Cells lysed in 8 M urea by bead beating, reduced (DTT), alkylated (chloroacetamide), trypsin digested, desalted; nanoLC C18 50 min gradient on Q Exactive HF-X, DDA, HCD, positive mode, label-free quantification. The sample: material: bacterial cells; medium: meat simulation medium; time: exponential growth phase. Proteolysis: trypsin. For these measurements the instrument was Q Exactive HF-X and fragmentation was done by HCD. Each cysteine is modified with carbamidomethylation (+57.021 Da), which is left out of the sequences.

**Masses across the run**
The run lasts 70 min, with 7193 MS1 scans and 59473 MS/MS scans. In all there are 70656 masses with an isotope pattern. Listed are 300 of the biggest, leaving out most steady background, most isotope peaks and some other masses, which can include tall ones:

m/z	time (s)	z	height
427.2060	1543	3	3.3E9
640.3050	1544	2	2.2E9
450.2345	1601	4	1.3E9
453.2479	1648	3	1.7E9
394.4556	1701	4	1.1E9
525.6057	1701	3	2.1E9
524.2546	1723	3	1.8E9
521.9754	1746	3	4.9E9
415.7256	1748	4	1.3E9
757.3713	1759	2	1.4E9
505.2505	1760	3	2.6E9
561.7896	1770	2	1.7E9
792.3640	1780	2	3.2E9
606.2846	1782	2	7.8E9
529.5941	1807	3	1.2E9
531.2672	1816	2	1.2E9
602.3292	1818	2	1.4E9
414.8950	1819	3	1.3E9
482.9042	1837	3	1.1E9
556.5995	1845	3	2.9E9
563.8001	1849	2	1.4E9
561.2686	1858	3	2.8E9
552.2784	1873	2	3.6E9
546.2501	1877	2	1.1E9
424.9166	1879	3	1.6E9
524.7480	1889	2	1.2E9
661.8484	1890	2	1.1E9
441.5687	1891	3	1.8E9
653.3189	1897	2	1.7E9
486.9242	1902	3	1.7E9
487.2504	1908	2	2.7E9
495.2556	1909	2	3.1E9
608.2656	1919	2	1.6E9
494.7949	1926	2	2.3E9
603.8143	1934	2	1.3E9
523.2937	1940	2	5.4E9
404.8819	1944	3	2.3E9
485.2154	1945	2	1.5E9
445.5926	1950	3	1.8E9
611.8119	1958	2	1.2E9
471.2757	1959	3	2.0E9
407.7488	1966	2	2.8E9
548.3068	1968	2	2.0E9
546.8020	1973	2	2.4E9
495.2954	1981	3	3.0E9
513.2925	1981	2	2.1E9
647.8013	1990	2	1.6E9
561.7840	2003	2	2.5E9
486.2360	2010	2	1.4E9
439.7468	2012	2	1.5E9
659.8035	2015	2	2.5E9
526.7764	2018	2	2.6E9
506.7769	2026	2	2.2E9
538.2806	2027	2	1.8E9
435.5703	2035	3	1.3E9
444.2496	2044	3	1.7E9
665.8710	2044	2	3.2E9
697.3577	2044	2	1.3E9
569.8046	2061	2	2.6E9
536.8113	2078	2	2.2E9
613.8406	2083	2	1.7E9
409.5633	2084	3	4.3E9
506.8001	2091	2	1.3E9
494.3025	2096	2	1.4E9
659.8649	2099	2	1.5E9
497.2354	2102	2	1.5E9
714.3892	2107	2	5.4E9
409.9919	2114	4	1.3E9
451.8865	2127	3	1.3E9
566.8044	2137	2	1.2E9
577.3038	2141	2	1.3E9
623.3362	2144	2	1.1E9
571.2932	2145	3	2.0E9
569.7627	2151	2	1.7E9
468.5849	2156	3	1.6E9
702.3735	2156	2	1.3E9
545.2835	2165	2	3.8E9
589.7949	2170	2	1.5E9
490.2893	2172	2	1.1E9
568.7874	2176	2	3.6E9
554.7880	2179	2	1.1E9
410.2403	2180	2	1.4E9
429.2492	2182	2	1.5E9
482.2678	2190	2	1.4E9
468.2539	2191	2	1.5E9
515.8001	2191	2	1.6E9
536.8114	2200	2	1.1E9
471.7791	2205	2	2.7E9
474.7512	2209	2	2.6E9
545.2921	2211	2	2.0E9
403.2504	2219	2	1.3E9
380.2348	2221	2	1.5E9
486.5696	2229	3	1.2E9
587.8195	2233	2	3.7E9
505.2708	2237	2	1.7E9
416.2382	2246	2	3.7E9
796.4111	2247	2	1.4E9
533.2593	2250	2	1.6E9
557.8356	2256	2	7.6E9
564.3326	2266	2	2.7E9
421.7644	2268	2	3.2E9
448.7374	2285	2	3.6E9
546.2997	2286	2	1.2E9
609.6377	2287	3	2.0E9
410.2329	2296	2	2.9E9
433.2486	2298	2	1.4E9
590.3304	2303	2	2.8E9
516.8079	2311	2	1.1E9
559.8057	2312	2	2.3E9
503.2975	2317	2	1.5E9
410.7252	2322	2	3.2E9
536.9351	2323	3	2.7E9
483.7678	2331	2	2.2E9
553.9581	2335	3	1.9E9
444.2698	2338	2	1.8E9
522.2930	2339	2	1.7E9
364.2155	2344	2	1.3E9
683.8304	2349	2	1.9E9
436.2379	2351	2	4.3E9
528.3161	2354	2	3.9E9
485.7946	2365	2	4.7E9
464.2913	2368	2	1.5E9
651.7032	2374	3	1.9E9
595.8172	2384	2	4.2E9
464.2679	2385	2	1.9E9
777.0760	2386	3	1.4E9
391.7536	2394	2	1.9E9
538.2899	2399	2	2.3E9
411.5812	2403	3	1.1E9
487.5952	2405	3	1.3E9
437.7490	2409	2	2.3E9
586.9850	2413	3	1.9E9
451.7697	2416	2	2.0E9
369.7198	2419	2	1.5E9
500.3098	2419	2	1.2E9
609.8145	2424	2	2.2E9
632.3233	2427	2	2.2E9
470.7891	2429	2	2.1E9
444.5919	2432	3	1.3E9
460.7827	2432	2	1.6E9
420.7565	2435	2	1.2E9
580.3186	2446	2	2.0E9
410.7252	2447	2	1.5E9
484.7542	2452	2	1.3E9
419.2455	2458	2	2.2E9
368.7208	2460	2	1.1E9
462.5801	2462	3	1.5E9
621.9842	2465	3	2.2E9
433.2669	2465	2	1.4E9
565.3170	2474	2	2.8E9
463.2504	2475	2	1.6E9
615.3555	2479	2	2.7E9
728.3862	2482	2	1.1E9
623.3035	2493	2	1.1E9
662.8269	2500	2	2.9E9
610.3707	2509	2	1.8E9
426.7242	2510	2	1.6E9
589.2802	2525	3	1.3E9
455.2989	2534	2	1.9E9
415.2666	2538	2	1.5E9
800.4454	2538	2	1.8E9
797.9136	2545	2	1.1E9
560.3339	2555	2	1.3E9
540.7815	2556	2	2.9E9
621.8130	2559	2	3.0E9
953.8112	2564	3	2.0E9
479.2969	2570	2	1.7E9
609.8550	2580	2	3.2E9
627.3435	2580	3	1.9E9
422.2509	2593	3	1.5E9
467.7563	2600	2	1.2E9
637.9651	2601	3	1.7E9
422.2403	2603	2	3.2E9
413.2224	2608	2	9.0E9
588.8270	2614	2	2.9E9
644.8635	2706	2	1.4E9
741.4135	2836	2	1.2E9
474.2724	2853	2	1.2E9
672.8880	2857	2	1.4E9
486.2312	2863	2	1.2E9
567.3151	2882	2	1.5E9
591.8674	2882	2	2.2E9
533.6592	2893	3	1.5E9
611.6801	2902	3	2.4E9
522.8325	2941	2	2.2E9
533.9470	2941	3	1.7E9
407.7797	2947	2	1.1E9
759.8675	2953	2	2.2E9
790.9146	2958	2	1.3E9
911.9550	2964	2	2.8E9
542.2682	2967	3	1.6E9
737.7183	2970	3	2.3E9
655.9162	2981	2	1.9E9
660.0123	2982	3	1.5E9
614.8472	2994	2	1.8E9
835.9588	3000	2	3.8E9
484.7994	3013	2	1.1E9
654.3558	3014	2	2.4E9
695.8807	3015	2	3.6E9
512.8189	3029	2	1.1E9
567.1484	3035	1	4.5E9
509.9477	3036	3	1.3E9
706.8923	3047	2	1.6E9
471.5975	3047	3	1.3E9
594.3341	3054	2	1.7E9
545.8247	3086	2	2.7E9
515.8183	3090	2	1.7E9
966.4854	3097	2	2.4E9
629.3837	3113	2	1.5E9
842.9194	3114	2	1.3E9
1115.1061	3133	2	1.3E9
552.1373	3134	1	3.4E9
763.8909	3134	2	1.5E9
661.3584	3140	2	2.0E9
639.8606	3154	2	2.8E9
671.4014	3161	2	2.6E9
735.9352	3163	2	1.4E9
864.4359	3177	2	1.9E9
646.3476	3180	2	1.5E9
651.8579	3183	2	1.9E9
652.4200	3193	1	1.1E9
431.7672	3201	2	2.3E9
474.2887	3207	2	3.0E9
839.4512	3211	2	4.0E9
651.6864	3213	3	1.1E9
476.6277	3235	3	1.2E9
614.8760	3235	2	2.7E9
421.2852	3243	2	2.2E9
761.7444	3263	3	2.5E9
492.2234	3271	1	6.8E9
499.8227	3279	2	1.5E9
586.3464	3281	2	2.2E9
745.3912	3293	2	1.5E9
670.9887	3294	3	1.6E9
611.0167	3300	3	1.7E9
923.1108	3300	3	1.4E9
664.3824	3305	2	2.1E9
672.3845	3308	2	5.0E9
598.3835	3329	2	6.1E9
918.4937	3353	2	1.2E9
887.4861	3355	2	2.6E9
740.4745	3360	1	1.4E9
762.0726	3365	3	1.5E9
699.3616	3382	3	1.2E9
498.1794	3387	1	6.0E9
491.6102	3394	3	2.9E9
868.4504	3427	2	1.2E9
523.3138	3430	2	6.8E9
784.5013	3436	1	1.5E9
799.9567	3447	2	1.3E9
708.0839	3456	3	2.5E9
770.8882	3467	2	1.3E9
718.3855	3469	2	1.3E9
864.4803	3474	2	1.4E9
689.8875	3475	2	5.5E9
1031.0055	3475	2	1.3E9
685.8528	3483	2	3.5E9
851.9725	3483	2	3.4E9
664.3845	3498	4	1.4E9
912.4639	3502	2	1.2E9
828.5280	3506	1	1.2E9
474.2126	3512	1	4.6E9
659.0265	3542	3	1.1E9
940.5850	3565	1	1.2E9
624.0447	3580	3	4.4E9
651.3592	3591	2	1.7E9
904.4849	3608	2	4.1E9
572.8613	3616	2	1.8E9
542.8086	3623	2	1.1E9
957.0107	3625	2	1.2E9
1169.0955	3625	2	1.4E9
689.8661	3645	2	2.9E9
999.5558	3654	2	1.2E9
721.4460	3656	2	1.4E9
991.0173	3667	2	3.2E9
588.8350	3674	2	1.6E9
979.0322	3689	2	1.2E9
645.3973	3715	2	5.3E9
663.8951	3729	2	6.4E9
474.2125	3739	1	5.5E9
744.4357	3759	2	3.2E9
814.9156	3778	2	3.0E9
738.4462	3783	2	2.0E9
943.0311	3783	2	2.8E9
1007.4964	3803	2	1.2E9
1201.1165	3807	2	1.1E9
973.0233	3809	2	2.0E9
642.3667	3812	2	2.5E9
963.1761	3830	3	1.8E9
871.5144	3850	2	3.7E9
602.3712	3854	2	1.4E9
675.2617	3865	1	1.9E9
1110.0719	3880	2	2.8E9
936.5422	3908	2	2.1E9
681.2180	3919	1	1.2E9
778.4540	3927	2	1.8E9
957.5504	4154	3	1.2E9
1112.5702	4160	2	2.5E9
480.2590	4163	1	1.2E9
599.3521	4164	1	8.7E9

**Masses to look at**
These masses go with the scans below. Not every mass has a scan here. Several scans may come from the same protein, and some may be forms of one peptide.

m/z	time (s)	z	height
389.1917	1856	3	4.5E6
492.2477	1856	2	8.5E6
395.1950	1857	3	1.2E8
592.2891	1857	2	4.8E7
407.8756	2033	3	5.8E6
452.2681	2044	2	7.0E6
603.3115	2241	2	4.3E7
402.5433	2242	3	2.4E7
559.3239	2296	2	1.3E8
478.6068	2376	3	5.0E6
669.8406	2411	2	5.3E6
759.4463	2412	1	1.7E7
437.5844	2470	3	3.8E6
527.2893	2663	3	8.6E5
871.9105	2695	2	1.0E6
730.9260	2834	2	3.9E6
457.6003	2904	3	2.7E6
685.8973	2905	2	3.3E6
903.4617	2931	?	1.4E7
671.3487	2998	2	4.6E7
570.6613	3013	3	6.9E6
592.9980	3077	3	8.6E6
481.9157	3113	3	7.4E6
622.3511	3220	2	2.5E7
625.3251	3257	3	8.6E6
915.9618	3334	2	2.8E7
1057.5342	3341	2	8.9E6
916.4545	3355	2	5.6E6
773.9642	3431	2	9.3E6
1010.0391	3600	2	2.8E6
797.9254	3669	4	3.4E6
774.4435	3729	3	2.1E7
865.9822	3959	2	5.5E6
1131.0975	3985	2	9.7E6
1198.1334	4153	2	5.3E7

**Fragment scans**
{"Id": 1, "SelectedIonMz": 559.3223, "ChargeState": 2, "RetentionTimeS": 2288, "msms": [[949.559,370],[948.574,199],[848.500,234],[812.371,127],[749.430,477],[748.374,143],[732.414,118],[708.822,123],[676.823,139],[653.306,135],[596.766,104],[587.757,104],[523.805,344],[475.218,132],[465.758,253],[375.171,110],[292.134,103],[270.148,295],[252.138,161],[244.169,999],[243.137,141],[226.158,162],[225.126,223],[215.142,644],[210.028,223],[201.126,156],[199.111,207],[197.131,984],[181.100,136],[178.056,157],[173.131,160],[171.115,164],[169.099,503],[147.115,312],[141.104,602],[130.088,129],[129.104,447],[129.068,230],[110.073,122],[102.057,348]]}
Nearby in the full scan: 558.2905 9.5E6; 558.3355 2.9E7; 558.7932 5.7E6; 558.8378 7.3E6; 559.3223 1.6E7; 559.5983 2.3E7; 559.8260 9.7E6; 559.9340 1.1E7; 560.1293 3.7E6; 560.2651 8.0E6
What each peak is:
y_1	147.115
y_2	244.169
y_6	749.430
y_7	848.500
y_9++	523.805
b_2	169.099
b_3	270.148
y_1-H2O	129.104
y_1-NH3	130.088
y_2-H2O	226.158
b_3-H2O	252.138
a_2	141.104
Sequences that fit:
1) APTVYQTIPK	very strong

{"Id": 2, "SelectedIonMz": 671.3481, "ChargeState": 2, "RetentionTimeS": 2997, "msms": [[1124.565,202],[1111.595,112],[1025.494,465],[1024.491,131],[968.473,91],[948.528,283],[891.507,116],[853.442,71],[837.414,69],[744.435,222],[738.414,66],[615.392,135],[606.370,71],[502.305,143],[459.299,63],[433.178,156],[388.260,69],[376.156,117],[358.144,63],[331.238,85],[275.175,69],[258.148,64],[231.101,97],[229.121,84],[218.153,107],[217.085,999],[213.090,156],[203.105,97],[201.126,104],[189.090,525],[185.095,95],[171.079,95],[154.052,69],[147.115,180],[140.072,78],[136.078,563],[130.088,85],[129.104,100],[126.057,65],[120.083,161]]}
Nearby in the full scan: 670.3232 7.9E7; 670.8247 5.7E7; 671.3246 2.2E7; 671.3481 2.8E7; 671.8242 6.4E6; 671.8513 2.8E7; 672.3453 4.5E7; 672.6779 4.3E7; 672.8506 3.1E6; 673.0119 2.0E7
What each peak is:
y_1	147.115
y_2	275.175
y_3	388.260
y_4	502.305
y_5	615.392
y_6	744.435
y_7	891.507
y_8	948.528
y_9	1111.595
b_2	231.101
y_1-H2O	129.104
y_1-NH3	130.088
y_2-NH3	258.148
b_2-H2O	213.090
b_3-H2O	376.156
b_4-H2O	433.178
a_2	203.105
F immonium	120.083
Y immonium	136.078
Sequences that fit:
1) ETYGFEINLQK	very strong
Looks chimeric with: SEVGDDMFQLAK [z=2] - b_2 217.085, y_2 218.153, y_3 331.238, y_4 459.299, y_5 606.370, y_9 1024.491

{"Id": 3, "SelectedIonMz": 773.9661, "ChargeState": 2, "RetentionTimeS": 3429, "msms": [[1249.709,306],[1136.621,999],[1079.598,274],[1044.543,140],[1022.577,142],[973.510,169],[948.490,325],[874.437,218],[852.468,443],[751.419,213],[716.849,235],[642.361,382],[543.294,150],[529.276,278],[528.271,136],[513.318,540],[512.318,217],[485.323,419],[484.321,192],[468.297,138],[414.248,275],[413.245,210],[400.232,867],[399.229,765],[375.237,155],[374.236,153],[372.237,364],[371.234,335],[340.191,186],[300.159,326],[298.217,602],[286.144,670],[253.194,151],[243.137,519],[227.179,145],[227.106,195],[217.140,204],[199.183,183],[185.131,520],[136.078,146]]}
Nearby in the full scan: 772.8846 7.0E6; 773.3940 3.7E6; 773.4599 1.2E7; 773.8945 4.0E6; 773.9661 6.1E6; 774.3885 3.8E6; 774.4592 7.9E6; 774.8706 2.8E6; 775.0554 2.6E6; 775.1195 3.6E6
What each peak is:
y_7	751.419
y_8	852.468
y_10	1022.577
y_11	1079.598
y_12	1136.621
y_13	1249.709
b_2	185.131
b_3	298.217
Y immonium	136.078
Sequences that fit:
1) IAIIGGGITGLTAAYR	strong

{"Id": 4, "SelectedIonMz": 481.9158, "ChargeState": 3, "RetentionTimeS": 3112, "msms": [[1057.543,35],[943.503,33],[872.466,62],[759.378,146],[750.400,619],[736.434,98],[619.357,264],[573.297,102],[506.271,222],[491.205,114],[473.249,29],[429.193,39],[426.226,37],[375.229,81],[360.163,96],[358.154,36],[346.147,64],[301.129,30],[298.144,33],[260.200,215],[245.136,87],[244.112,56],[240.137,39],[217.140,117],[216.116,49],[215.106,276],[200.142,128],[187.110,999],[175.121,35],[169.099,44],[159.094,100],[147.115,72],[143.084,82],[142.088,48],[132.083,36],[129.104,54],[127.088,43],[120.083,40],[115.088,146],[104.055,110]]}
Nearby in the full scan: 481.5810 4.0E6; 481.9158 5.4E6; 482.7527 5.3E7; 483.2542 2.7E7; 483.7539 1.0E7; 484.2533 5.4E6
What each peak is:
y_1	175.121
y_3	426.226
y_4	573.297
y_5	759.378
y_6	872.466
y_7	943.503
y_8	1057.543
b_2	143.084
a_2	115.088
F immonium	120.083
W immonium	159.094
Sequences that fit:
1) AAGWNALWFNHR with an M+1 precursor	very strong

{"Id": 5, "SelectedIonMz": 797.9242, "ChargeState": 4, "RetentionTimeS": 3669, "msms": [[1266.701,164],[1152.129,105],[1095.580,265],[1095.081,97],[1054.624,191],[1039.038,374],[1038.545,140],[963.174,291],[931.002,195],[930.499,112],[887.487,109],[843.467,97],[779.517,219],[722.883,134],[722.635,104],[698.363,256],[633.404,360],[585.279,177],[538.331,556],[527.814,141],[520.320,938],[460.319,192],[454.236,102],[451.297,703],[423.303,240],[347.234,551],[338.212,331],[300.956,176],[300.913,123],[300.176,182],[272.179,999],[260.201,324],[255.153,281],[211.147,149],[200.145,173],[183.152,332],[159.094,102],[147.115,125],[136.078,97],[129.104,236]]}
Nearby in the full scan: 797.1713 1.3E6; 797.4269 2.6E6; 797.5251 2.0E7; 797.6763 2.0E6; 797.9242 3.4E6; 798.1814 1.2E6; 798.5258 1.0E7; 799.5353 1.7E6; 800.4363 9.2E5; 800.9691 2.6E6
What each peak is:
y_1	147.115
y_9	1054.624
y_9++	527.814
y_11	1266.701
y_15++	843.467
y_17++	930.499
y_19++	1038.545
y_20++	1095.081
y_25++++	698.363
y_26+++	963.174
y_26++++	722.635
b_2	300.176
y_1-H2O	129.104
a_2	272.179
int(DPQI)	454.236
Y immonium	136.078
W immonium	159.094
y_26++++ M+1	722.883
y_17++ M+1	931.002
y_19++ M+1	1039.038
y_20++ M+1	1095.580
Sequences that fit:
1) WIPIEN(deam)MIISESSGYAKPDPQIFHLATK with an M+2 precursor	weak
2) WIPIENMIISESSGYAKPDPQIFHLATK with an M+3 precursor	very weak
A deamidated peptide is hard to tell from a heavier isotope of the unmodified one.

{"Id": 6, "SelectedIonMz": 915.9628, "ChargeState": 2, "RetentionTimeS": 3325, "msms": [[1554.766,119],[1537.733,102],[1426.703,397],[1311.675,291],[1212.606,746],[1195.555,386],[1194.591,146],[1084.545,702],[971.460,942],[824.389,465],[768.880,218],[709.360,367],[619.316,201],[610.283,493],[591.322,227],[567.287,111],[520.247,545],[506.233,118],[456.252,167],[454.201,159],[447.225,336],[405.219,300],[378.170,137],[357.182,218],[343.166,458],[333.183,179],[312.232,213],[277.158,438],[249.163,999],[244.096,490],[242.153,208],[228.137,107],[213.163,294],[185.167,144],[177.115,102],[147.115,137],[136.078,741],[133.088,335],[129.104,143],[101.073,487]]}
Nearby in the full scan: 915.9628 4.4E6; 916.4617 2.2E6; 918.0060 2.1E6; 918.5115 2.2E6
What each peak is:
y_1	147.115
y_3	333.183
y_4	447.225
y_6	709.360
y_7	824.389
y_8	971.460
y_9	1084.545
y_10	1212.606
y_11	1311.675
y_12	1426.703
y_13	1554.766
b_2	277.158
b_3	405.219
b_4	520.247
b_5	619.316
y_1-H2O	129.104
y_10-H2O	1194.591
y_13-H2O++	768.880
a_2	249.163
a_5	591.322
int(VQ)	228.137
int(LQ)	242.153
int(QD)	244.096
int(QDV)	343.166
int(LQD)	357.182
int(DVY)	378.170
int(LQDV)	456.252
Q immonium	101.073
Y immonium	136.078
Sequences that fit:
1) YLQDVQLFDVYNGEK	very strong

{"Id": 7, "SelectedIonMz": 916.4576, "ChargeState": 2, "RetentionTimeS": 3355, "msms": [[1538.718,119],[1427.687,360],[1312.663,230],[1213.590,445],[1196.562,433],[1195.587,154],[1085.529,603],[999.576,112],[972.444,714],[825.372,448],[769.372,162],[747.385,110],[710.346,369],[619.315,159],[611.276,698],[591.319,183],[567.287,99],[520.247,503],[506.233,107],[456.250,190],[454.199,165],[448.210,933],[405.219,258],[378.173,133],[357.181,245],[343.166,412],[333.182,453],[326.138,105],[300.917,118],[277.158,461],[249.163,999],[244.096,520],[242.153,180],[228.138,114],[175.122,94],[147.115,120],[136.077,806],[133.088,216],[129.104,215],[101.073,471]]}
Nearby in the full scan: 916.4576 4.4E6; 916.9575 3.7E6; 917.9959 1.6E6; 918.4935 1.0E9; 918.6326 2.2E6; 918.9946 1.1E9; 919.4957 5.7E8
Compared with scan 6, this peptide measures about 0.99 Da heavier. The peaks in common include scan 6's b_2, b_3, b_4, b_5, y_1 and y_3. Shifted by that mass: scan 6's y_4 to 448.210, y_6 to 710.346, y_7 to 825.372, y_8 to 972.444, y_9 to 1085.529.
What each peak is:
y_1	147.115
y_3	333.182
y_4	448.210
y_5	611.276
y_6	710.346
y_7	825.372
y_8	972.444
y_9	1085.529
y_10	1213.590
y_11	1312.663
y_12	1427.687
b_2	277.158
b_3	405.219
b_4	520.247
b_5	619.315
y_1-H2O	129.104
y_10-H2O	1195.587
y_10-NH3	1196.562
y_13-H2O++	769.372
a_2	249.163
a_5	591.319
int(VQ)	228.138
int(LQ)	242.153
int(QD)	244.096
int(QDV)	343.166
int(LQD)	357.181
int(DVY)	378.173
int(LQDV)	456.250
Q immonium	101.073
Y immonium	136.077
Sequences that fit:
1) YLQDVQLFDVYN(deam)GEK	very strong

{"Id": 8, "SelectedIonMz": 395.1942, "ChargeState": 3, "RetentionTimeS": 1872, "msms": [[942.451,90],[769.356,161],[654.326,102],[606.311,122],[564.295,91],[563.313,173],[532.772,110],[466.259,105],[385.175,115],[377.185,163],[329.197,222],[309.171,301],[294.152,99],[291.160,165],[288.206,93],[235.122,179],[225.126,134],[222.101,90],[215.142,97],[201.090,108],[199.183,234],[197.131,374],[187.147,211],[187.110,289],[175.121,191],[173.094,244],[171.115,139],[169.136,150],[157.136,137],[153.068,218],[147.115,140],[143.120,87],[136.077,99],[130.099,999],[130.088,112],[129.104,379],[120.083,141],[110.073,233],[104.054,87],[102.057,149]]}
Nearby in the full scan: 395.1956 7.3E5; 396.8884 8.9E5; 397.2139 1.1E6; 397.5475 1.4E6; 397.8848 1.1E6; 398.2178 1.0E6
What each peak is:
y_1	175.121
y_3	329.197
y_4	466.259
y_6	654.326
y_7	769.356
y_7++	385.175
b_2	201.090
a_2	173.094
E immonium	102.057
M immonium	104.054
H immonium	110.073
Sequences that fit:
1) AETLDGMHPGR	very strong

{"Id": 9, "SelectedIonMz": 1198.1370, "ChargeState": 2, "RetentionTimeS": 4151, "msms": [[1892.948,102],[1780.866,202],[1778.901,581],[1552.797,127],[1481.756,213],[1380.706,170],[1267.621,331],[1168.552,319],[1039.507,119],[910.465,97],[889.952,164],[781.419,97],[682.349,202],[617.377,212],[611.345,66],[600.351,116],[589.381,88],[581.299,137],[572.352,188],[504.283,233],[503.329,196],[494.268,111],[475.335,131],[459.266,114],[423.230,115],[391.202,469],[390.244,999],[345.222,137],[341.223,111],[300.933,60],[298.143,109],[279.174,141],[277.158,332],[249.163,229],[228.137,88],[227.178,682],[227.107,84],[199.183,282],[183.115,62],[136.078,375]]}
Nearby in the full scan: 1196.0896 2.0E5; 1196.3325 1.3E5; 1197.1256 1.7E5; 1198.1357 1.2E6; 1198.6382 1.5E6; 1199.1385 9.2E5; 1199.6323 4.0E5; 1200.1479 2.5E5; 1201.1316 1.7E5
What each peak is:
y_3	423.230
y_4	494.268
y_5	581.299
y_6	682.349
y_7	781.419
y_8	910.465
y_9	1039.507
y_10	1168.552
y_11	1267.621
y_12	1380.706
y_13	1481.756
y_14	1552.797
y_16	1778.901
y_16++	889.952
y_17	1892.948
b_2	227.178
b_3	390.244
b_4	503.329
b_5	617.377
b_5-NH3	600.351
a_2	199.183
a_4	475.335
a_5	589.381
int(PE)	227.107
int(LN)	228.137
int(IY-CO)	249.163
int(IY)	277.158
int(PEA)	298.143
int(YLN)	391.202
int(PEATLV)	611.345
Y immonium	136.078
Sequences that fit:
1) LIYLNPEATLVEEEVTSAFEK	very strong

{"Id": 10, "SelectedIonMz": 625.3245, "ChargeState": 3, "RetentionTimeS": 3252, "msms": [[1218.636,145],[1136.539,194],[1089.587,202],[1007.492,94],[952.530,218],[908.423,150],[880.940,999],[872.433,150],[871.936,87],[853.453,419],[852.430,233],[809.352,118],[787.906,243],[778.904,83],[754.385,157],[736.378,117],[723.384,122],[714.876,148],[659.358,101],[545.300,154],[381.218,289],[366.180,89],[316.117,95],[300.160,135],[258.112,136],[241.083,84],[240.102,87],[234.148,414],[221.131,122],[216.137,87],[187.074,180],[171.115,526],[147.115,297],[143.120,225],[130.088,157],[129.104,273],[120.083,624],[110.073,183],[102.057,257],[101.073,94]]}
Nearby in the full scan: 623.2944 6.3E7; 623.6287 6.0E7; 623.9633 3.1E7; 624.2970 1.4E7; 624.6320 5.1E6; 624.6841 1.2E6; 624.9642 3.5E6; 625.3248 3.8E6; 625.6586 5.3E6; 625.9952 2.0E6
What each peak is:
y_1	147.115
y_2	234.148
y_3	381.218
y_6	754.385
y_7	853.453
y_8	952.530
y_9	1089.587
y_9++	545.300
y_10	1218.636
y_11++	659.358
y_12++	723.384
y_13++	787.906
y_14++	852.430
y_15++	880.940
b_2	171.115
b_3	300.160
y_1-H2O	129.104
y_1-NH3	130.088
y_2-H2O	216.137
y_6-H2O	736.378
y_12-NH3++	714.876
y_13-H2O++	778.904
y_15-H2O++	871.936
y_15-NH3++	872.433
a_2	143.120
int(GE)	187.074
int(EQ-H2O)	240.102
int(EQ)	258.112
int(GEE)	316.117
int(VEH)	366.180
Q immonium	101.073
E immonium	102.057
H immonium	110.073
F immonium	120.083
Sequences that fit:
1) LGEEQVEHVVEPFFSK	very strong

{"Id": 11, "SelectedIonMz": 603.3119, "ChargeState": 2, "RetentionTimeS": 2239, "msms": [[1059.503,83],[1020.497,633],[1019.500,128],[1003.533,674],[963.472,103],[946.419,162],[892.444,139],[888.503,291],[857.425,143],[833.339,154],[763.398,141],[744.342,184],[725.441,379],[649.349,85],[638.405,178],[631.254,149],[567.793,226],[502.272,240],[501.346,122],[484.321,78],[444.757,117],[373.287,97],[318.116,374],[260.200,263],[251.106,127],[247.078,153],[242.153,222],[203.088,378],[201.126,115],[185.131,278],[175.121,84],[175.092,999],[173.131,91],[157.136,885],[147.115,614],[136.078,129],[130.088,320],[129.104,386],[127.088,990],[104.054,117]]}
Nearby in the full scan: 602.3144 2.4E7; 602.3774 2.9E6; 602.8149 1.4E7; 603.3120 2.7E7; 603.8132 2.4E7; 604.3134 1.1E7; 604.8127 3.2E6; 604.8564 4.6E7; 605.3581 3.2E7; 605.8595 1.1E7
What each peak is:
y_1	147.115
y_2	260.200
y_3	373.287
y_4	501.346
y_5	638.405
y_6	725.441
y_7	888.503
y_7++	444.757
y_8	1003.533
y_8++	502.272
y_9++	567.793
b_2	203.088
b_3	318.116
b_7	833.339
b_8	946.419
b_9	1059.503
y_1-H2O	129.104
y_1-NH3	130.088
y_4-NH3	484.321
a_2	175.092
int(QL)	242.153
int(MD)	247.078
int(YS)	251.106
M immonium	104.054
Y immonium	136.078
Sequences that fit:
1) AMDYSHQLLK	very strong

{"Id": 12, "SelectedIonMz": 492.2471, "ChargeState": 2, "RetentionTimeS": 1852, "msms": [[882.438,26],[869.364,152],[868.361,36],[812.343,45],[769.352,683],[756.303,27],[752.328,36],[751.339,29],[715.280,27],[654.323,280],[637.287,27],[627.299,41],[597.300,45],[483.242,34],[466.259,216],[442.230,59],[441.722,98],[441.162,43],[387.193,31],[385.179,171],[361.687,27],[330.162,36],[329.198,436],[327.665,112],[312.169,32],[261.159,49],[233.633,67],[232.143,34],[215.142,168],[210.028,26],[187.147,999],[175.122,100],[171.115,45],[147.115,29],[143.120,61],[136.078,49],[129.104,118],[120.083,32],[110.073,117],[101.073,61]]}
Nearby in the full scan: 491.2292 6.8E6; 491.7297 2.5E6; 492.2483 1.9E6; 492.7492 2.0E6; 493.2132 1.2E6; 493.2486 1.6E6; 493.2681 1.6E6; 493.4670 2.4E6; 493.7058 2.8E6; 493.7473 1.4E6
Against scan 8, this peptide measures about 200.08 Da lighter. The two peak together, so the shorter may have broken off the longer in the ion source. Shared peaks include that scan's y_1, y_3, y_4, y_6, y_7 and y_7++.
What each peak is:
y_1	175.122
y_2	232.143
y_3	329.198
y_4	466.259
y_4++	233.633
y_5	597.300
y_6	654.323
y_6++	327.665
y_7	769.352
y_7++	385.179
y_8	882.438
y_8++	441.722
b_2	215.142
b_4	387.193
y_3-NH3	312.169
y_7-H2O	751.339
y_7-NH3	752.328
b_6-H2O	637.287
a_2	187.147
prec-H2O++	483.242
int(DGMH)	441.162
H immonium	110.073
Sequences that fit:
1) TLDGMHPGR	very strong

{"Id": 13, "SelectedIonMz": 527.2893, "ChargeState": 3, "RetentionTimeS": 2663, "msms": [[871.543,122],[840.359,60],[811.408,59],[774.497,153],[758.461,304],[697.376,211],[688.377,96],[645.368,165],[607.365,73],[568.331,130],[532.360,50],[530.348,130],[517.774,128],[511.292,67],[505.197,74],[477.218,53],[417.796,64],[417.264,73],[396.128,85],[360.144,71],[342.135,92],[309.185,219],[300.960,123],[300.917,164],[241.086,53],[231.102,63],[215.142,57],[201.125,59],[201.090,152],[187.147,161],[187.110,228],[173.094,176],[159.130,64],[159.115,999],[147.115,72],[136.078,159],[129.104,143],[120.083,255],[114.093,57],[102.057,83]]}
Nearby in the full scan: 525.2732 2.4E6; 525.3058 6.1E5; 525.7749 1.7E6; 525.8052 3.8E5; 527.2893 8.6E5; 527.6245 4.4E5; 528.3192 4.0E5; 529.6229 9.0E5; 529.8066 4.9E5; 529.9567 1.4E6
What each peak is:
y_1	147.115
y_3	417.264
y_4	530.348
y_5	645.368
y_6	758.461
y_7	871.543
y_9++	568.331
y_11++	697.376
b_2	187.110
y_1-H2O	129.104
y_11-H2O++	688.377
a_2	159.115
int(ET)	231.102
int(EET-H2O)	342.135
int(EET)	360.144
E immonium	102.057
Y immonium	136.078
Sequences that fit:
1) SVEETYILDINRK	very strong

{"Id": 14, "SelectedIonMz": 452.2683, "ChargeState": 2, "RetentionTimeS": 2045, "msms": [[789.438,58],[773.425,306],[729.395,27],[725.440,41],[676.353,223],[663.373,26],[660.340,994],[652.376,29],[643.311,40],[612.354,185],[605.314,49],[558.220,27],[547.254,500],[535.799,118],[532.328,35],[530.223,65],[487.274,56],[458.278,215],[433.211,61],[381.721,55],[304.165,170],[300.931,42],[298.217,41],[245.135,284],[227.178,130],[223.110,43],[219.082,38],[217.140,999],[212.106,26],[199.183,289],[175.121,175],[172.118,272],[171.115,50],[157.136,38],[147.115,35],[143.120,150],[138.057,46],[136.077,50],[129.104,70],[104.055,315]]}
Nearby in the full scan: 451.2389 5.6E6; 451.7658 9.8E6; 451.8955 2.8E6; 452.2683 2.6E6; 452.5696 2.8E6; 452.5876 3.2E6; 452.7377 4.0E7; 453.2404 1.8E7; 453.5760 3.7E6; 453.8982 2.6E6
What each peak is:
y_1	175.121
y_4	458.278
y_5	605.314
y_6	676.353
y_7	789.438
b_2	227.178
b_3	298.217
y_6-CH4SO	612.354
y_7-CH4SO	725.440
a_2	199.183
M immonium	104.055
Sequences that fit:
1) ILAM(ox)PSVR with an M+1 precursor	strong
Looks chimeric with: MLINEER [z=2] - b_2 245.135, y_2 304.165, y_3 433.211, y_4 547.254, y_5 660.340, y_6 773.425

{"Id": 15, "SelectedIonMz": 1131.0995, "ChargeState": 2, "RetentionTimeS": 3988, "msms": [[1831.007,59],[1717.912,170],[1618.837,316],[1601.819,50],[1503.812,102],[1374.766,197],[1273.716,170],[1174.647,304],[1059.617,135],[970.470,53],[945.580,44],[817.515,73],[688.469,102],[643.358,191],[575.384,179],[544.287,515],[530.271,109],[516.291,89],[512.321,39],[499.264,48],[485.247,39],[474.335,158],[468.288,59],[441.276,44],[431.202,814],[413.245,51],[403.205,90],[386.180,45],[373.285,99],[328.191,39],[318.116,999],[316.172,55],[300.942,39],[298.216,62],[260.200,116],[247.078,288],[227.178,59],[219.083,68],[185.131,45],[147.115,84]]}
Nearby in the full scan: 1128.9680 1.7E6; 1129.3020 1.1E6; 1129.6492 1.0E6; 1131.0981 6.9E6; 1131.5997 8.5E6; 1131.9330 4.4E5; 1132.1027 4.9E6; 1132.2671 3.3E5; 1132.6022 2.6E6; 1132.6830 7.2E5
What each peak is:
y_1	147.115
y_2	260.200
y_3	373.285
y_4	474.335
y_5	575.384
y_6	688.469
y_7	817.515
y_8	945.580
y_9	1059.617
y_10	1174.647
y_11	1273.716
y_12	1374.766
y_13	1503.812
y_14	1618.837
y_15	1717.912
y_16	1831.007
b_2	247.078
b_3	318.116
b_4	431.202
b_5	544.287
b_6	643.358
y_14-NH3	1601.819
b_9-H2O	970.470
a_2	219.083
a_4	403.205
a_5	516.291
int(AL)	185.131
int(LL)	227.178
int(ALL)	298.216
int(MAL)	316.172
int(LVD)	328.191
int(LLVD)	441.276
Sequences that fit:
1) DMALLVDETVDNQELTTLIK	very strong

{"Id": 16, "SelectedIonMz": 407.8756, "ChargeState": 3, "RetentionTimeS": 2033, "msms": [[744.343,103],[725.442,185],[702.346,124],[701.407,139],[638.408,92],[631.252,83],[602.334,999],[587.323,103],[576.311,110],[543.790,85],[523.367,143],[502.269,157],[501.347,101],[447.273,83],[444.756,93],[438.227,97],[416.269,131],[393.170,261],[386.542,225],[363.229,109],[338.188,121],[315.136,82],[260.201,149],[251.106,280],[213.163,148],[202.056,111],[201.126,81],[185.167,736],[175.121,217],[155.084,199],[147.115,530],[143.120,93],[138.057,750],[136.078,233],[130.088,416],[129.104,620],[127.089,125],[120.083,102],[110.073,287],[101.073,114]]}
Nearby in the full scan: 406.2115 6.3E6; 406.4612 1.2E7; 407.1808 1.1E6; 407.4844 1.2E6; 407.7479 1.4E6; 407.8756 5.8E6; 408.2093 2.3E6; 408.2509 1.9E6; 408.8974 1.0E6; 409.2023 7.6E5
Relative to scan 11, this peptide measures about 16.00 Da heavier. Shared peaks include scan 11's y_1, y_2, y_4, y_5, y_6, y_7++ and y_8++.
What each peak is:
y_1	147.115
y_2	260.201
y_4	501.347
y_5	638.408
y_6	725.442
y_7++	444.756
y_8++	502.269
y_1-H2O	129.104
y_1-NH3	130.088
b_2-CH4SO	155.084
prec-CH4SO+++	386.542
Q immonium	101.073
H immonium	110.073
Y immonium	136.078
Sequences that fit:
1) AM(ox)DYSHQLLK	very strong

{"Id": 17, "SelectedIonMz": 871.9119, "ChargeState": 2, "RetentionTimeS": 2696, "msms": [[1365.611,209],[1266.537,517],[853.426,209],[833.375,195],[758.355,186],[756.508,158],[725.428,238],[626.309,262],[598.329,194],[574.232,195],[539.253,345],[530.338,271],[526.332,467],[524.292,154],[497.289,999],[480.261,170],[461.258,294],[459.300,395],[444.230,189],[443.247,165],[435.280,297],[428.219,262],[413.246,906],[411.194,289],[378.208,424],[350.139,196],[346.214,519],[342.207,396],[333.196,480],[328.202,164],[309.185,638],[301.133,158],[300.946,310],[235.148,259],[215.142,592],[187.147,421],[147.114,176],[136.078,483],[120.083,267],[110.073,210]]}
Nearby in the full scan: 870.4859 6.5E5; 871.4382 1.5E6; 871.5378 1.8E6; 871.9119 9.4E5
What each peak is:
y_1	147.114
y_8	833.375
y_12	1266.537
y_13	1365.611
b_2	215.142
b_3	378.208
a_2	187.147
F immonium	120.083
Y immonium	136.078
Sequences that fit:
1) TLYVGDNFDNDVDGAK	strong

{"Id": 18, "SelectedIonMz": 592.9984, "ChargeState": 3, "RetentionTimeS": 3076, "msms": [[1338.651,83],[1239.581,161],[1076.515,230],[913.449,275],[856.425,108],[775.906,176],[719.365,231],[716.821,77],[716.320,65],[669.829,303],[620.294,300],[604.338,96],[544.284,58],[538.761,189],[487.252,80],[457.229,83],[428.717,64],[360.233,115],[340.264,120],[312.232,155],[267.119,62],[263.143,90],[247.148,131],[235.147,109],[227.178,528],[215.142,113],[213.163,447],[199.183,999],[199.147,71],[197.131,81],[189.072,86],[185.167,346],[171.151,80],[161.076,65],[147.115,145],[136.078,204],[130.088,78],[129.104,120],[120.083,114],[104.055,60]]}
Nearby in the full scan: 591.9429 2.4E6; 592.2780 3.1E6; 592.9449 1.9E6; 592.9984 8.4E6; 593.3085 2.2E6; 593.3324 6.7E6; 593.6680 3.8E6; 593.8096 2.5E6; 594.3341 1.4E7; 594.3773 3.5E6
What each peak is:
y_1	147.115
y_6	604.338
y_7	719.365
y_8	856.425
y_8++	428.717
y_9	913.449
y_9++	457.229
y_10	1076.515
y_10++	538.761
y_11	1239.581
y_11++	620.294
y_12	1338.651
y_12++	669.829
y_14++	775.906
b_2	227.178
b_3	340.264
y_1-H2O	129.104
y_1-NH3	130.088
a_2	199.183
int(VV-CO)	171.151
int(LV-CO)	185.167
int(LT-H2O)	197.131
int(VV)	199.147
int(LV)	213.163
int(LT)	215.142
int(VY-CO)	235.147
int(VY)	263.143
int(LVV)	312.232
Y immonium	136.078
Sequences that fit:
1) LILVVYYGHDGGLTEK	very strong

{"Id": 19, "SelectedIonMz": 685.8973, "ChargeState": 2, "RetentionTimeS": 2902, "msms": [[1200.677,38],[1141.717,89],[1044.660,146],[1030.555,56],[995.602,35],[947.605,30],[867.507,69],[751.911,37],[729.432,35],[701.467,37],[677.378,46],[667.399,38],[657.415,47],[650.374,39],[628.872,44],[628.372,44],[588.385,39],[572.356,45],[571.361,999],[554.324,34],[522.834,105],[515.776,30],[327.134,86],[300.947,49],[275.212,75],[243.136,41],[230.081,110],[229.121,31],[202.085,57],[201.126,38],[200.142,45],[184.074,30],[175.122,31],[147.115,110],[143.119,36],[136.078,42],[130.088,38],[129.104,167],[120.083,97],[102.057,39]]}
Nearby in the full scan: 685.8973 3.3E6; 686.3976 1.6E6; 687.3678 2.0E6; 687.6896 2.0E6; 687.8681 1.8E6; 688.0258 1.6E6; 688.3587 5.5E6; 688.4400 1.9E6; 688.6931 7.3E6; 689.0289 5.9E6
What each peak is:
y_1	147.115
y_2	275.212
y_5	588.385
y_6	701.467
y_8	947.605
y_9	1044.660
y_9++	522.834
y_10	1141.717
y_10++	571.361
y_11++	628.872
b_2	230.081
b_3	327.134
y_1-H2O	129.104
y_1-NH3	130.088
a_2	202.085
prec-NH3++	677.378
int(IE)	243.136
E immonium	102.057
F immonium	120.083
Sequences that fit:
1) NDPPFVIAIEKK	very strong

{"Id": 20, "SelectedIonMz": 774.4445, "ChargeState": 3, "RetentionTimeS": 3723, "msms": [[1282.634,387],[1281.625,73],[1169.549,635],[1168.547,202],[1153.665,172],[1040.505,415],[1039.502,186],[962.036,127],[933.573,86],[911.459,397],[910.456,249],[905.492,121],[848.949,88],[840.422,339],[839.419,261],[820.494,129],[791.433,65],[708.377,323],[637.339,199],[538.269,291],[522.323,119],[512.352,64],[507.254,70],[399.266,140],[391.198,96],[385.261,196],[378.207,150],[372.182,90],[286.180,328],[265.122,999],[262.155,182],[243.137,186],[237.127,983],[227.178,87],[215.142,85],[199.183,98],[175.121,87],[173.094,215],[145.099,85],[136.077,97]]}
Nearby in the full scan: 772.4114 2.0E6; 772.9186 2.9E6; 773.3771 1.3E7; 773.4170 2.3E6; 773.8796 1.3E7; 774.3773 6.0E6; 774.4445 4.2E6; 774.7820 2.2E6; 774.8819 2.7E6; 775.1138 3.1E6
What each peak is:
y_1	175.121
y_3	385.261
y_4	522.323
y_7	820.494
y_8	933.573
y_10	1153.665
y_14++	791.433
y_15++	848.949
y_16++	905.492
y_17++	962.036
b_2	173.094
b_3	286.180
b_4	399.266
b_5	512.352
a_2	145.099
int(EEI)	372.182
Y immonium	136.077
Sequences that fit:
1) TALILLDGEEIGYLGQIHPLR	very strong
Looks chimeric with: TYIEEAMAVFESR [z=2] - y_2 262.155, b_2 265.122, b_3 378.207, y_3 391.198, b_4 507.254, y_4 538.269, y_5 637.339, y_6 708.377, y_7 839.419, y_8 910.456, y_9 1039.502, y_10 1168.547

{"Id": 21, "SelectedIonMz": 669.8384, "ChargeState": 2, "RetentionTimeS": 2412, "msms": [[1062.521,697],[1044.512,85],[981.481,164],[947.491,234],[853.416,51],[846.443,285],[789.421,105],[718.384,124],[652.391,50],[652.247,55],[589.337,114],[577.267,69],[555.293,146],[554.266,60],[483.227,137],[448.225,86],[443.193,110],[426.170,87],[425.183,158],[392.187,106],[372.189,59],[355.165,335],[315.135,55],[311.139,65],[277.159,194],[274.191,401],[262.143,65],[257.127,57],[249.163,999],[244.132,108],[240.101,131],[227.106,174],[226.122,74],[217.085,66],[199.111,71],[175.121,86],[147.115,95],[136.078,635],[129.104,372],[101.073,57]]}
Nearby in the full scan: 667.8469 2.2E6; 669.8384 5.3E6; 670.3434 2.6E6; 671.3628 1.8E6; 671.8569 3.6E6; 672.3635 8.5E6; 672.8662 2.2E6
What each peak is:
y_1	175.121
y_2	274.191
y_5	589.337
y_6	718.384
y_7	789.421
y_8	846.443
y_9	947.491
y_10	1062.521
b_2	277.159
b_3	392.187
y_3-NH3	372.189
y_10-H2O	1044.512
a_2	249.163
int(DT)	217.085
Y immonium	136.078
Sequences that fit:
1) YIDTGAESIDVR	very strong

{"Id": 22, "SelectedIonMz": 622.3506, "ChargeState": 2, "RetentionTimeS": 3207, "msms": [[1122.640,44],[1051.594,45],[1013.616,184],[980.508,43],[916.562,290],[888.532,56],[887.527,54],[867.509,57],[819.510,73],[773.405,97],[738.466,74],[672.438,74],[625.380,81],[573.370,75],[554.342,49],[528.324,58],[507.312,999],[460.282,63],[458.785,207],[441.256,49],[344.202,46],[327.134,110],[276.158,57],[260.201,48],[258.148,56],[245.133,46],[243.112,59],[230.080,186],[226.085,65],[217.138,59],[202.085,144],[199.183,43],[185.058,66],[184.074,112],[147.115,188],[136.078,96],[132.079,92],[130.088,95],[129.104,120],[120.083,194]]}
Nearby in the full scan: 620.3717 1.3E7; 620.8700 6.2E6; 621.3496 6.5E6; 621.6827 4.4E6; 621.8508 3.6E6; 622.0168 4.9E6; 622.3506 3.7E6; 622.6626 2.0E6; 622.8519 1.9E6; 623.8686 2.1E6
What each peak is:
y_1	147.115
y_2	276.158
y_4	460.282
y_5	573.370
y_6	672.438
y_7	819.510
y_8	916.562
y_8++	458.785
y_9	1013.616
y_9++	507.312
b_2	230.080
b_3	327.134
y_1-H2O	129.104
y_1-NH3	130.088
y_2-H2O	258.148
a_2	202.085
int(PF-CO)	217.138
int(PF)	245.133
int(PFV)	344.202
int(PPFV)	441.256
int(PFVIA)	528.324
int(PPFVI)	554.342
int(PPFVIA)	625.380
F immonium	120.083
Sequences that fit:
1) NDPPFVIAIEK with an M+1 precursor	very strong

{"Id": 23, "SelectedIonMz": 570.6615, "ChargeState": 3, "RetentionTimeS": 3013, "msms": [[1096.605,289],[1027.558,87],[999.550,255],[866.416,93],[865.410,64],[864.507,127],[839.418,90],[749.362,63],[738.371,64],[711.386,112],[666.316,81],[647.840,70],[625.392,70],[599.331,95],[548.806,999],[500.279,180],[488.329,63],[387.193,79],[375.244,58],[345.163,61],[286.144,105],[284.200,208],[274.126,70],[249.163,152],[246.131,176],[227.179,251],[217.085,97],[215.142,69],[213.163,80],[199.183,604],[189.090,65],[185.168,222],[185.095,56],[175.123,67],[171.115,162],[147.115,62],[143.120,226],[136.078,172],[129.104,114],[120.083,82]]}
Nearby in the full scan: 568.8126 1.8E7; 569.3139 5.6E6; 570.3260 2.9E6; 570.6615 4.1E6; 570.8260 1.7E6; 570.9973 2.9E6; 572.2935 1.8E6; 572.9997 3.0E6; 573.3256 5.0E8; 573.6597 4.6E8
What each peak is:
y_1	175.123
y_3	375.244
y_4	488.329
y_5	625.392
y_8	999.550
y_8++	500.279
y_9	1096.605
y_9++	548.806
y_10++	599.331
b_2	227.179
b_3	284.200
y_11-H2O++	647.840
a_2	199.183
int(LG-CO)	143.120
int(LG)	171.115
int(DT-CO)	189.090
int(DT)	217.085
int(GID)	286.144
int(GIDT)	387.193
Y immonium	136.078
Sequences that fit:
1) ILGIDTPPNYHIISR with an M+1 precursor	strong

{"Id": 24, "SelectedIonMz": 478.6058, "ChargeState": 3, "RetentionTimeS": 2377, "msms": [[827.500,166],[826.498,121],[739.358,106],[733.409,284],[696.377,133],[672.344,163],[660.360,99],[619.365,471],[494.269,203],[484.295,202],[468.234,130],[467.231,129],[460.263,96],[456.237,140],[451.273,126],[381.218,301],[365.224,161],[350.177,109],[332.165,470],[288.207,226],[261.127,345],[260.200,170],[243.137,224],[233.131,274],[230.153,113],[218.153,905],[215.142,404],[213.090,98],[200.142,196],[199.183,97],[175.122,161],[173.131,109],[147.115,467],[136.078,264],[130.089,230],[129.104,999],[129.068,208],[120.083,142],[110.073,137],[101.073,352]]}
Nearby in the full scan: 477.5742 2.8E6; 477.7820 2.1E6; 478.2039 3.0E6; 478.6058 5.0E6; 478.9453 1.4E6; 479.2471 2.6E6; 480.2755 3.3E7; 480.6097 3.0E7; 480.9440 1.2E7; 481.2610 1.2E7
What each peak is:
y_1	175.122
y_2	288.207
y_3	451.273
y_5	619.365
y_6	733.409
y_11++	660.360
b_2	243.137
a_2	215.142
int(PAY)	332.165
Y immonium	136.078
Sequences that fit:
1) IELDTKNPAYIR with an M+1 precursor	very strong

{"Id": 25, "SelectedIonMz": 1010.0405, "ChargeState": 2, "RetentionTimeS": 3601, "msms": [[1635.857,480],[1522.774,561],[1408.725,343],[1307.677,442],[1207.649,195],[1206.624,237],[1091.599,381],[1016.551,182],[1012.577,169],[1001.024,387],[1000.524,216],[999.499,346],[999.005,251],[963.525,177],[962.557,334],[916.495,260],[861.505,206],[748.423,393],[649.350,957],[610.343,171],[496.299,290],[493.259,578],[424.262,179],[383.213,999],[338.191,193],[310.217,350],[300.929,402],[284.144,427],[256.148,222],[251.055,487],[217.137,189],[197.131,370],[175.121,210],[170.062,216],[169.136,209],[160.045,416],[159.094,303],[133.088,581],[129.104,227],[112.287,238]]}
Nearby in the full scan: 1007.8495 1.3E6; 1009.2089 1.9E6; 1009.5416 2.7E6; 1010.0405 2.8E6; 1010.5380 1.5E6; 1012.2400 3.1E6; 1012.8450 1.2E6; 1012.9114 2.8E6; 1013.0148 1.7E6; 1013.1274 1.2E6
What each peak is:
y_1	175.121
y_4	493.259
y_6	649.350
y_7	748.423
y_8	861.505
y_9	962.557
y_10	1091.599
y_11	1206.624
y_12	1307.677
y_13	1408.725
y_14	1522.774
y_15	1635.857
y_17++	916.495
b_2	284.144
b_3	383.213
b_4	496.299
b_5	610.343
a_2	256.148
prec-H2O++	1000.524
prec-NH3++	1001.024
int(PV-CO)	169.136
int(PV)	197.131
int(PVL)	310.217
int(PVLN)	424.262
W immonium	159.094
Sequences that fit:
1) WPVLNTTDETLVGVNFGR with an M+1 precursor	very strong

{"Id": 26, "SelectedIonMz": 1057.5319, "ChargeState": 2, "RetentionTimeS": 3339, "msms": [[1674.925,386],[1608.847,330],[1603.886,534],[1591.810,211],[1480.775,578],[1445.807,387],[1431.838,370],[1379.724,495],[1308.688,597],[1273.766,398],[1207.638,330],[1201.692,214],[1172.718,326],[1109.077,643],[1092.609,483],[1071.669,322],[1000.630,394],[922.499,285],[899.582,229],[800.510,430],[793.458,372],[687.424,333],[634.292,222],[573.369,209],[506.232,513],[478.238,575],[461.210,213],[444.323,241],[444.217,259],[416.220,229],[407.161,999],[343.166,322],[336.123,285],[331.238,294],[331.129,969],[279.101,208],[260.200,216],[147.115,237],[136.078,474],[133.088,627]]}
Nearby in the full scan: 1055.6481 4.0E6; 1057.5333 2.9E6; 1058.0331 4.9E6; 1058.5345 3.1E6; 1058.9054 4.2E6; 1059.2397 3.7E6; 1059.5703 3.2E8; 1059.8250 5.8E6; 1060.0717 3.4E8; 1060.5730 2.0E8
What each peak is:
y_1	147.115
y_2	260.200
y_3	331.238
y_4	444.323
y_5	573.369
y_7	793.458
y_8	922.499
y_10	1092.609
y_11	1207.638
y_12	1308.688
y_13	1379.724
y_14	1480.775
y_15	1608.847
b_4	407.161
b_5	506.232
b_6	634.292
y_15-NH3	1591.810
a_5	478.238
int(YD)	279.101
int(GYD)	336.123
int(DVQ)	343.166
int(DVQT)	444.217
Y immonium	136.078
Sequences that fit:
1) AGYDVQTATDGLEGYELALK	very strong

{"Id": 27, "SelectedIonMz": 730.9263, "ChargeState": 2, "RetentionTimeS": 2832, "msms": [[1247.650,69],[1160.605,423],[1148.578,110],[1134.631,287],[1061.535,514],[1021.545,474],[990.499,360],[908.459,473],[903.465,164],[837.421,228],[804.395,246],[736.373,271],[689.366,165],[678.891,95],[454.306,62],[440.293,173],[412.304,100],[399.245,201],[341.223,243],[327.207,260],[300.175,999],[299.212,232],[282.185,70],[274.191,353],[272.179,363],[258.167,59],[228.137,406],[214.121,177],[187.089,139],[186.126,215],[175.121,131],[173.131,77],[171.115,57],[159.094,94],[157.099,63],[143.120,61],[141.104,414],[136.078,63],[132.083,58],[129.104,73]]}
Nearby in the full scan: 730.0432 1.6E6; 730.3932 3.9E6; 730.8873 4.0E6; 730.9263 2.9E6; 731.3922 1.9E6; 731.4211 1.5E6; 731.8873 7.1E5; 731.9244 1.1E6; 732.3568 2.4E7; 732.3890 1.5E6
What each peak is:
y_1	175.121
y_6	736.373
y_7	837.421
y_8	908.459
y_9	1021.545
y_10	1134.631
b_2	157.099
b_3	228.137
b_4	327.207
b_5	440.293
a_2	129.104
a_4	299.212
int(GAVI)	341.223
Y immonium	136.078
Sequences that fit:
1) VGAVIIATPATEYR	strong
Looks chimeric with: LWVASVDTQADVR [z=2] - y_2 274.191, b_2 300.175, b_3 399.245, y_6 689.366, y_7 804.395, y_8 903.465, y_9 990.499, y_10 1061.535, y_11 1160.605

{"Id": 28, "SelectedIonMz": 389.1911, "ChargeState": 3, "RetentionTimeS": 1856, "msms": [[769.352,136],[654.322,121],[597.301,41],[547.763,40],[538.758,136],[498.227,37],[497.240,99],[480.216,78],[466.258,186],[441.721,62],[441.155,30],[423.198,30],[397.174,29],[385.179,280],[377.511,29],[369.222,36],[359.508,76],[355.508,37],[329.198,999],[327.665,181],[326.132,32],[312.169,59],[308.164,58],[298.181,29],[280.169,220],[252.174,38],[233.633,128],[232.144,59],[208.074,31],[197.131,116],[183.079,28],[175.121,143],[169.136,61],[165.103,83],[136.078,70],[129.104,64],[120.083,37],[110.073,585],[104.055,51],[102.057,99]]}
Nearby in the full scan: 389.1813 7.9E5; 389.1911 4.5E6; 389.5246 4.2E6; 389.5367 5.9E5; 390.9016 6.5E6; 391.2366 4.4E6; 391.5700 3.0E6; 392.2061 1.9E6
Against scan 8, the neutral mass is about 18.01 Da lighter. The peaks in common include that scan's y_1, y_3, y_4, y_6, y_7 and y_7++. Shifted by that mass: scan 8's b_2 to 183.079.
What each peak is:
y_1	175.121
y_2	232.144
y_3	329.198
y_3++	165.103
y_4	466.258
y_4++	233.633
y_5	597.301
y_6	654.322
y_6++	327.665
y_7	769.352
y_7++	385.179
y_8++	441.721
y_10++	547.763
b_2	183.079
y_3-NH3	312.169
y_10-H2O++	538.758
int(GMH)	326.132
M immonium	104.055
H immonium	110.073
Sequences that fit:
1) AE(-h2o)TLDGMHPGR	moderate
2) AET(-h2o)LDGMHPGR	very weak
The fragments leave the site open.

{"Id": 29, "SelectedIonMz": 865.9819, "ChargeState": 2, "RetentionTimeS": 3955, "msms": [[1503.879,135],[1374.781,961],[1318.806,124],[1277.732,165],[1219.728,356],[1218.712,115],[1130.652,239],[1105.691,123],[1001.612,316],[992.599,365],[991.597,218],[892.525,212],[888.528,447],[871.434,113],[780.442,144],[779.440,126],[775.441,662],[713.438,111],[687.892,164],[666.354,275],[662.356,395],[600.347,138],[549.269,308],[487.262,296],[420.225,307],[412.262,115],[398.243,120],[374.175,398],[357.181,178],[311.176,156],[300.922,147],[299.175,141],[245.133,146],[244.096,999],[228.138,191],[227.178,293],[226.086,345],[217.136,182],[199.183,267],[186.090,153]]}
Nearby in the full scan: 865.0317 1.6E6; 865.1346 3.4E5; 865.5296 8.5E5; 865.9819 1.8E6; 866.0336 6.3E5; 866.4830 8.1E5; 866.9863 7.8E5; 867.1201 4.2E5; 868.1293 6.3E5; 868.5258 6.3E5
What each peak is:
y_4	420.225
y_5	549.269
y_6	662.356
y_7	775.441
y_8	888.528
y_9	1001.612
y_10	1130.652
y_11	1277.732
y_12	1374.781
y_12++	687.892
b_2	244.096
b_3	357.181
b_2-H2O	226.086
int(PF-CO)	217.136
int(NL)	228.138
int(PF)	245.133
int(PFE)	374.175
int(LPFE)	487.262
int(PFELI)	600.347
Sequences that fit:
1) ENLPFELILLEGSTR	very strong
Looks chimeric with: LLGQVNIVLLGTDFVK [z=2] - b_2 227.178, b_4 412.262, y_6 666.354, y_7 779.440, y_8 892.525, y_9 991.597

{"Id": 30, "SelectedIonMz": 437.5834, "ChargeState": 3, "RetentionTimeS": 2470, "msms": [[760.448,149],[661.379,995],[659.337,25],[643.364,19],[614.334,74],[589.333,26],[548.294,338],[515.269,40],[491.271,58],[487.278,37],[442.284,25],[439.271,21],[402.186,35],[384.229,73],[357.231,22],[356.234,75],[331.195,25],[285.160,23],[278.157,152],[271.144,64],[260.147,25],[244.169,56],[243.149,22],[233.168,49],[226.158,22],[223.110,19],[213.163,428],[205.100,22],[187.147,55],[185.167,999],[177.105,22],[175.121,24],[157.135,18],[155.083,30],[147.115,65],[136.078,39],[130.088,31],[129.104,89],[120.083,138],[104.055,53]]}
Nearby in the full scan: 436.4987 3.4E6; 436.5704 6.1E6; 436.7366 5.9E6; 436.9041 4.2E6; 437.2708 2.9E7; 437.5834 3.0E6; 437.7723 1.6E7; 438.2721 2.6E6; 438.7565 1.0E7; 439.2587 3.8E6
What each peak is: nothing assigned
Sequences that fit: none found

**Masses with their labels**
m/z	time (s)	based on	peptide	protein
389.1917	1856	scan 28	AE(-h2o)TLDGMHPGR (site uncertain)	pheT
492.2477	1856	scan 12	TLDGMHPGR	pheT
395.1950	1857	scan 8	AETLDGMHPGR	pheT
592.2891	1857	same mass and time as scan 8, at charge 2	AETLDGMHPGR	pheT
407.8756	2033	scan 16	AM(ox)DYSHQLLK	mraW
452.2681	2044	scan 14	ILAM(ox)PSVR with an M+1 precursor	Dihydrolipoamide acetyltransferase component of pyruvate dehydrogenase complex (A0A7Z8G3R1)
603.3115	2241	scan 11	AMDYSHQLLK	mraW
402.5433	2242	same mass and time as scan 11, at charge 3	AMDYSHQLLK	mraW
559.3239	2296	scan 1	APTVYQTIPK	pheT
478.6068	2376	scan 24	IELDTKNPAYIR with an M+1 precursor	DNA-binding response regulator (A0A2R7ZY20)
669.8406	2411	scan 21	YIDTGAESIDVR	hemG
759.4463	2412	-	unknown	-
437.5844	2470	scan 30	unknown	-
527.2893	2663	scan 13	SVEETYILDINRK	hemG
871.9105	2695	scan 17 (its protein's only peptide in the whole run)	TLYVGDNFDNDVDGAK	HAD family hydrolase (A0A7Z8CX83) (rests on one peptide)
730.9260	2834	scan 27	VGAVIIATPATEYR	hemG
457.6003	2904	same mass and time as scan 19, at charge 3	NDPPFVIAIEKK	mraW
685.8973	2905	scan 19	NDPPFVIAIEKK	mraW
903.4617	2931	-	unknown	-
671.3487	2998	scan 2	ETYGFEINLQK	pheT
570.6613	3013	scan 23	ILGIDTPPNYHIISR with an M+1 precursor	hemG
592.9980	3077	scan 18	LILVVYYGHDGGLTEK	mraW
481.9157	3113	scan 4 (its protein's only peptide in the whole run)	AAGWNALWFNHR with an M+1 precursor	HAD family hydrolase (A0A7Z8CX83) (rests on one peptide)
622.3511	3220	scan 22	NDPPFVIAIEK with an M+1 precursor	mraW
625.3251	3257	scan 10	LGEEQVEHVVEPFFSK	hemG
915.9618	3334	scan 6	YLQDVQLFDVYNGEK	pheT
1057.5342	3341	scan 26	AGYDVQTATDGLEGYELALK	DNA-binding response regulator (A0A2R7ZY20)
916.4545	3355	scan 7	YLQDVQLFDVYN(deam)GEK	pheT
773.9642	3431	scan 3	IAIIGGGITGLTAAYR	hemG
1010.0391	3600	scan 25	WPVLNTTDETLVGVNFGR with an M+1 precursor	hemG
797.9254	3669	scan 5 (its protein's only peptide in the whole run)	WIPIEN(deam)MIISESSGYAKPDPQIFHLATK with an M+2 precursor (uncertain)	HAD family hydrolase (A0A7Z8CX83) (rests on one peptide)
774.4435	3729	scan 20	TALILLDGEEIGYLGQIHPLR	pheT
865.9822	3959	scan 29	ENLPFELILLEGSTR	hemG
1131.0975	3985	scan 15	DMALLVDETVDNQELTTLIK	pheT
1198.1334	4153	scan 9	LIYLNPEATLVEEEVTSAFEK	pheT

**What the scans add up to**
- Scans 1, 2, 6, 7, 8, 9, 12, 15, 20 and 28: 8 peptides of Phenylalanine--tRNA ligase beta subunit (pheT, A0A7Z8CXK6). These scans cover residues 651-682, 690-700, 707-716, 723-742, 748-762 and 774-794 of its 808 residues.
- Scans 3, 10, 13, 21, 23, 25, 27 and 29: 8 peptides of Coproporphyrinogen III oxidase (hemG, A0A7Z8CYB0). These scans cover residues 8-23, 31-45, 59-70, 160-175, 254-266, 271-284, 345-362 and 387-401 of its 467 residues.
- Scans 4, 5 and 17: 3 peptides of HAD family hydrolase (CKN69_09405, A0A7Z8CX83). These scans cover residues 144-171 and 180-207 of its 238 residues.
- Scans 11, 16, 18, 19 and 22: 4 peptides of 16S rRNA (Cytosine(1402)-N(4))-methyltransferase (mraW, A0A5F0MH41). These scans cover residues 5-14, 134-149 and 176-187 of its 187 residues.
- Scans 24 and 26: 2 peptides of DNA-binding response regulator (CKN69_00360, A0A2R7ZY20). These scans cover residues 24-43 and 214-225 of its 238 residues.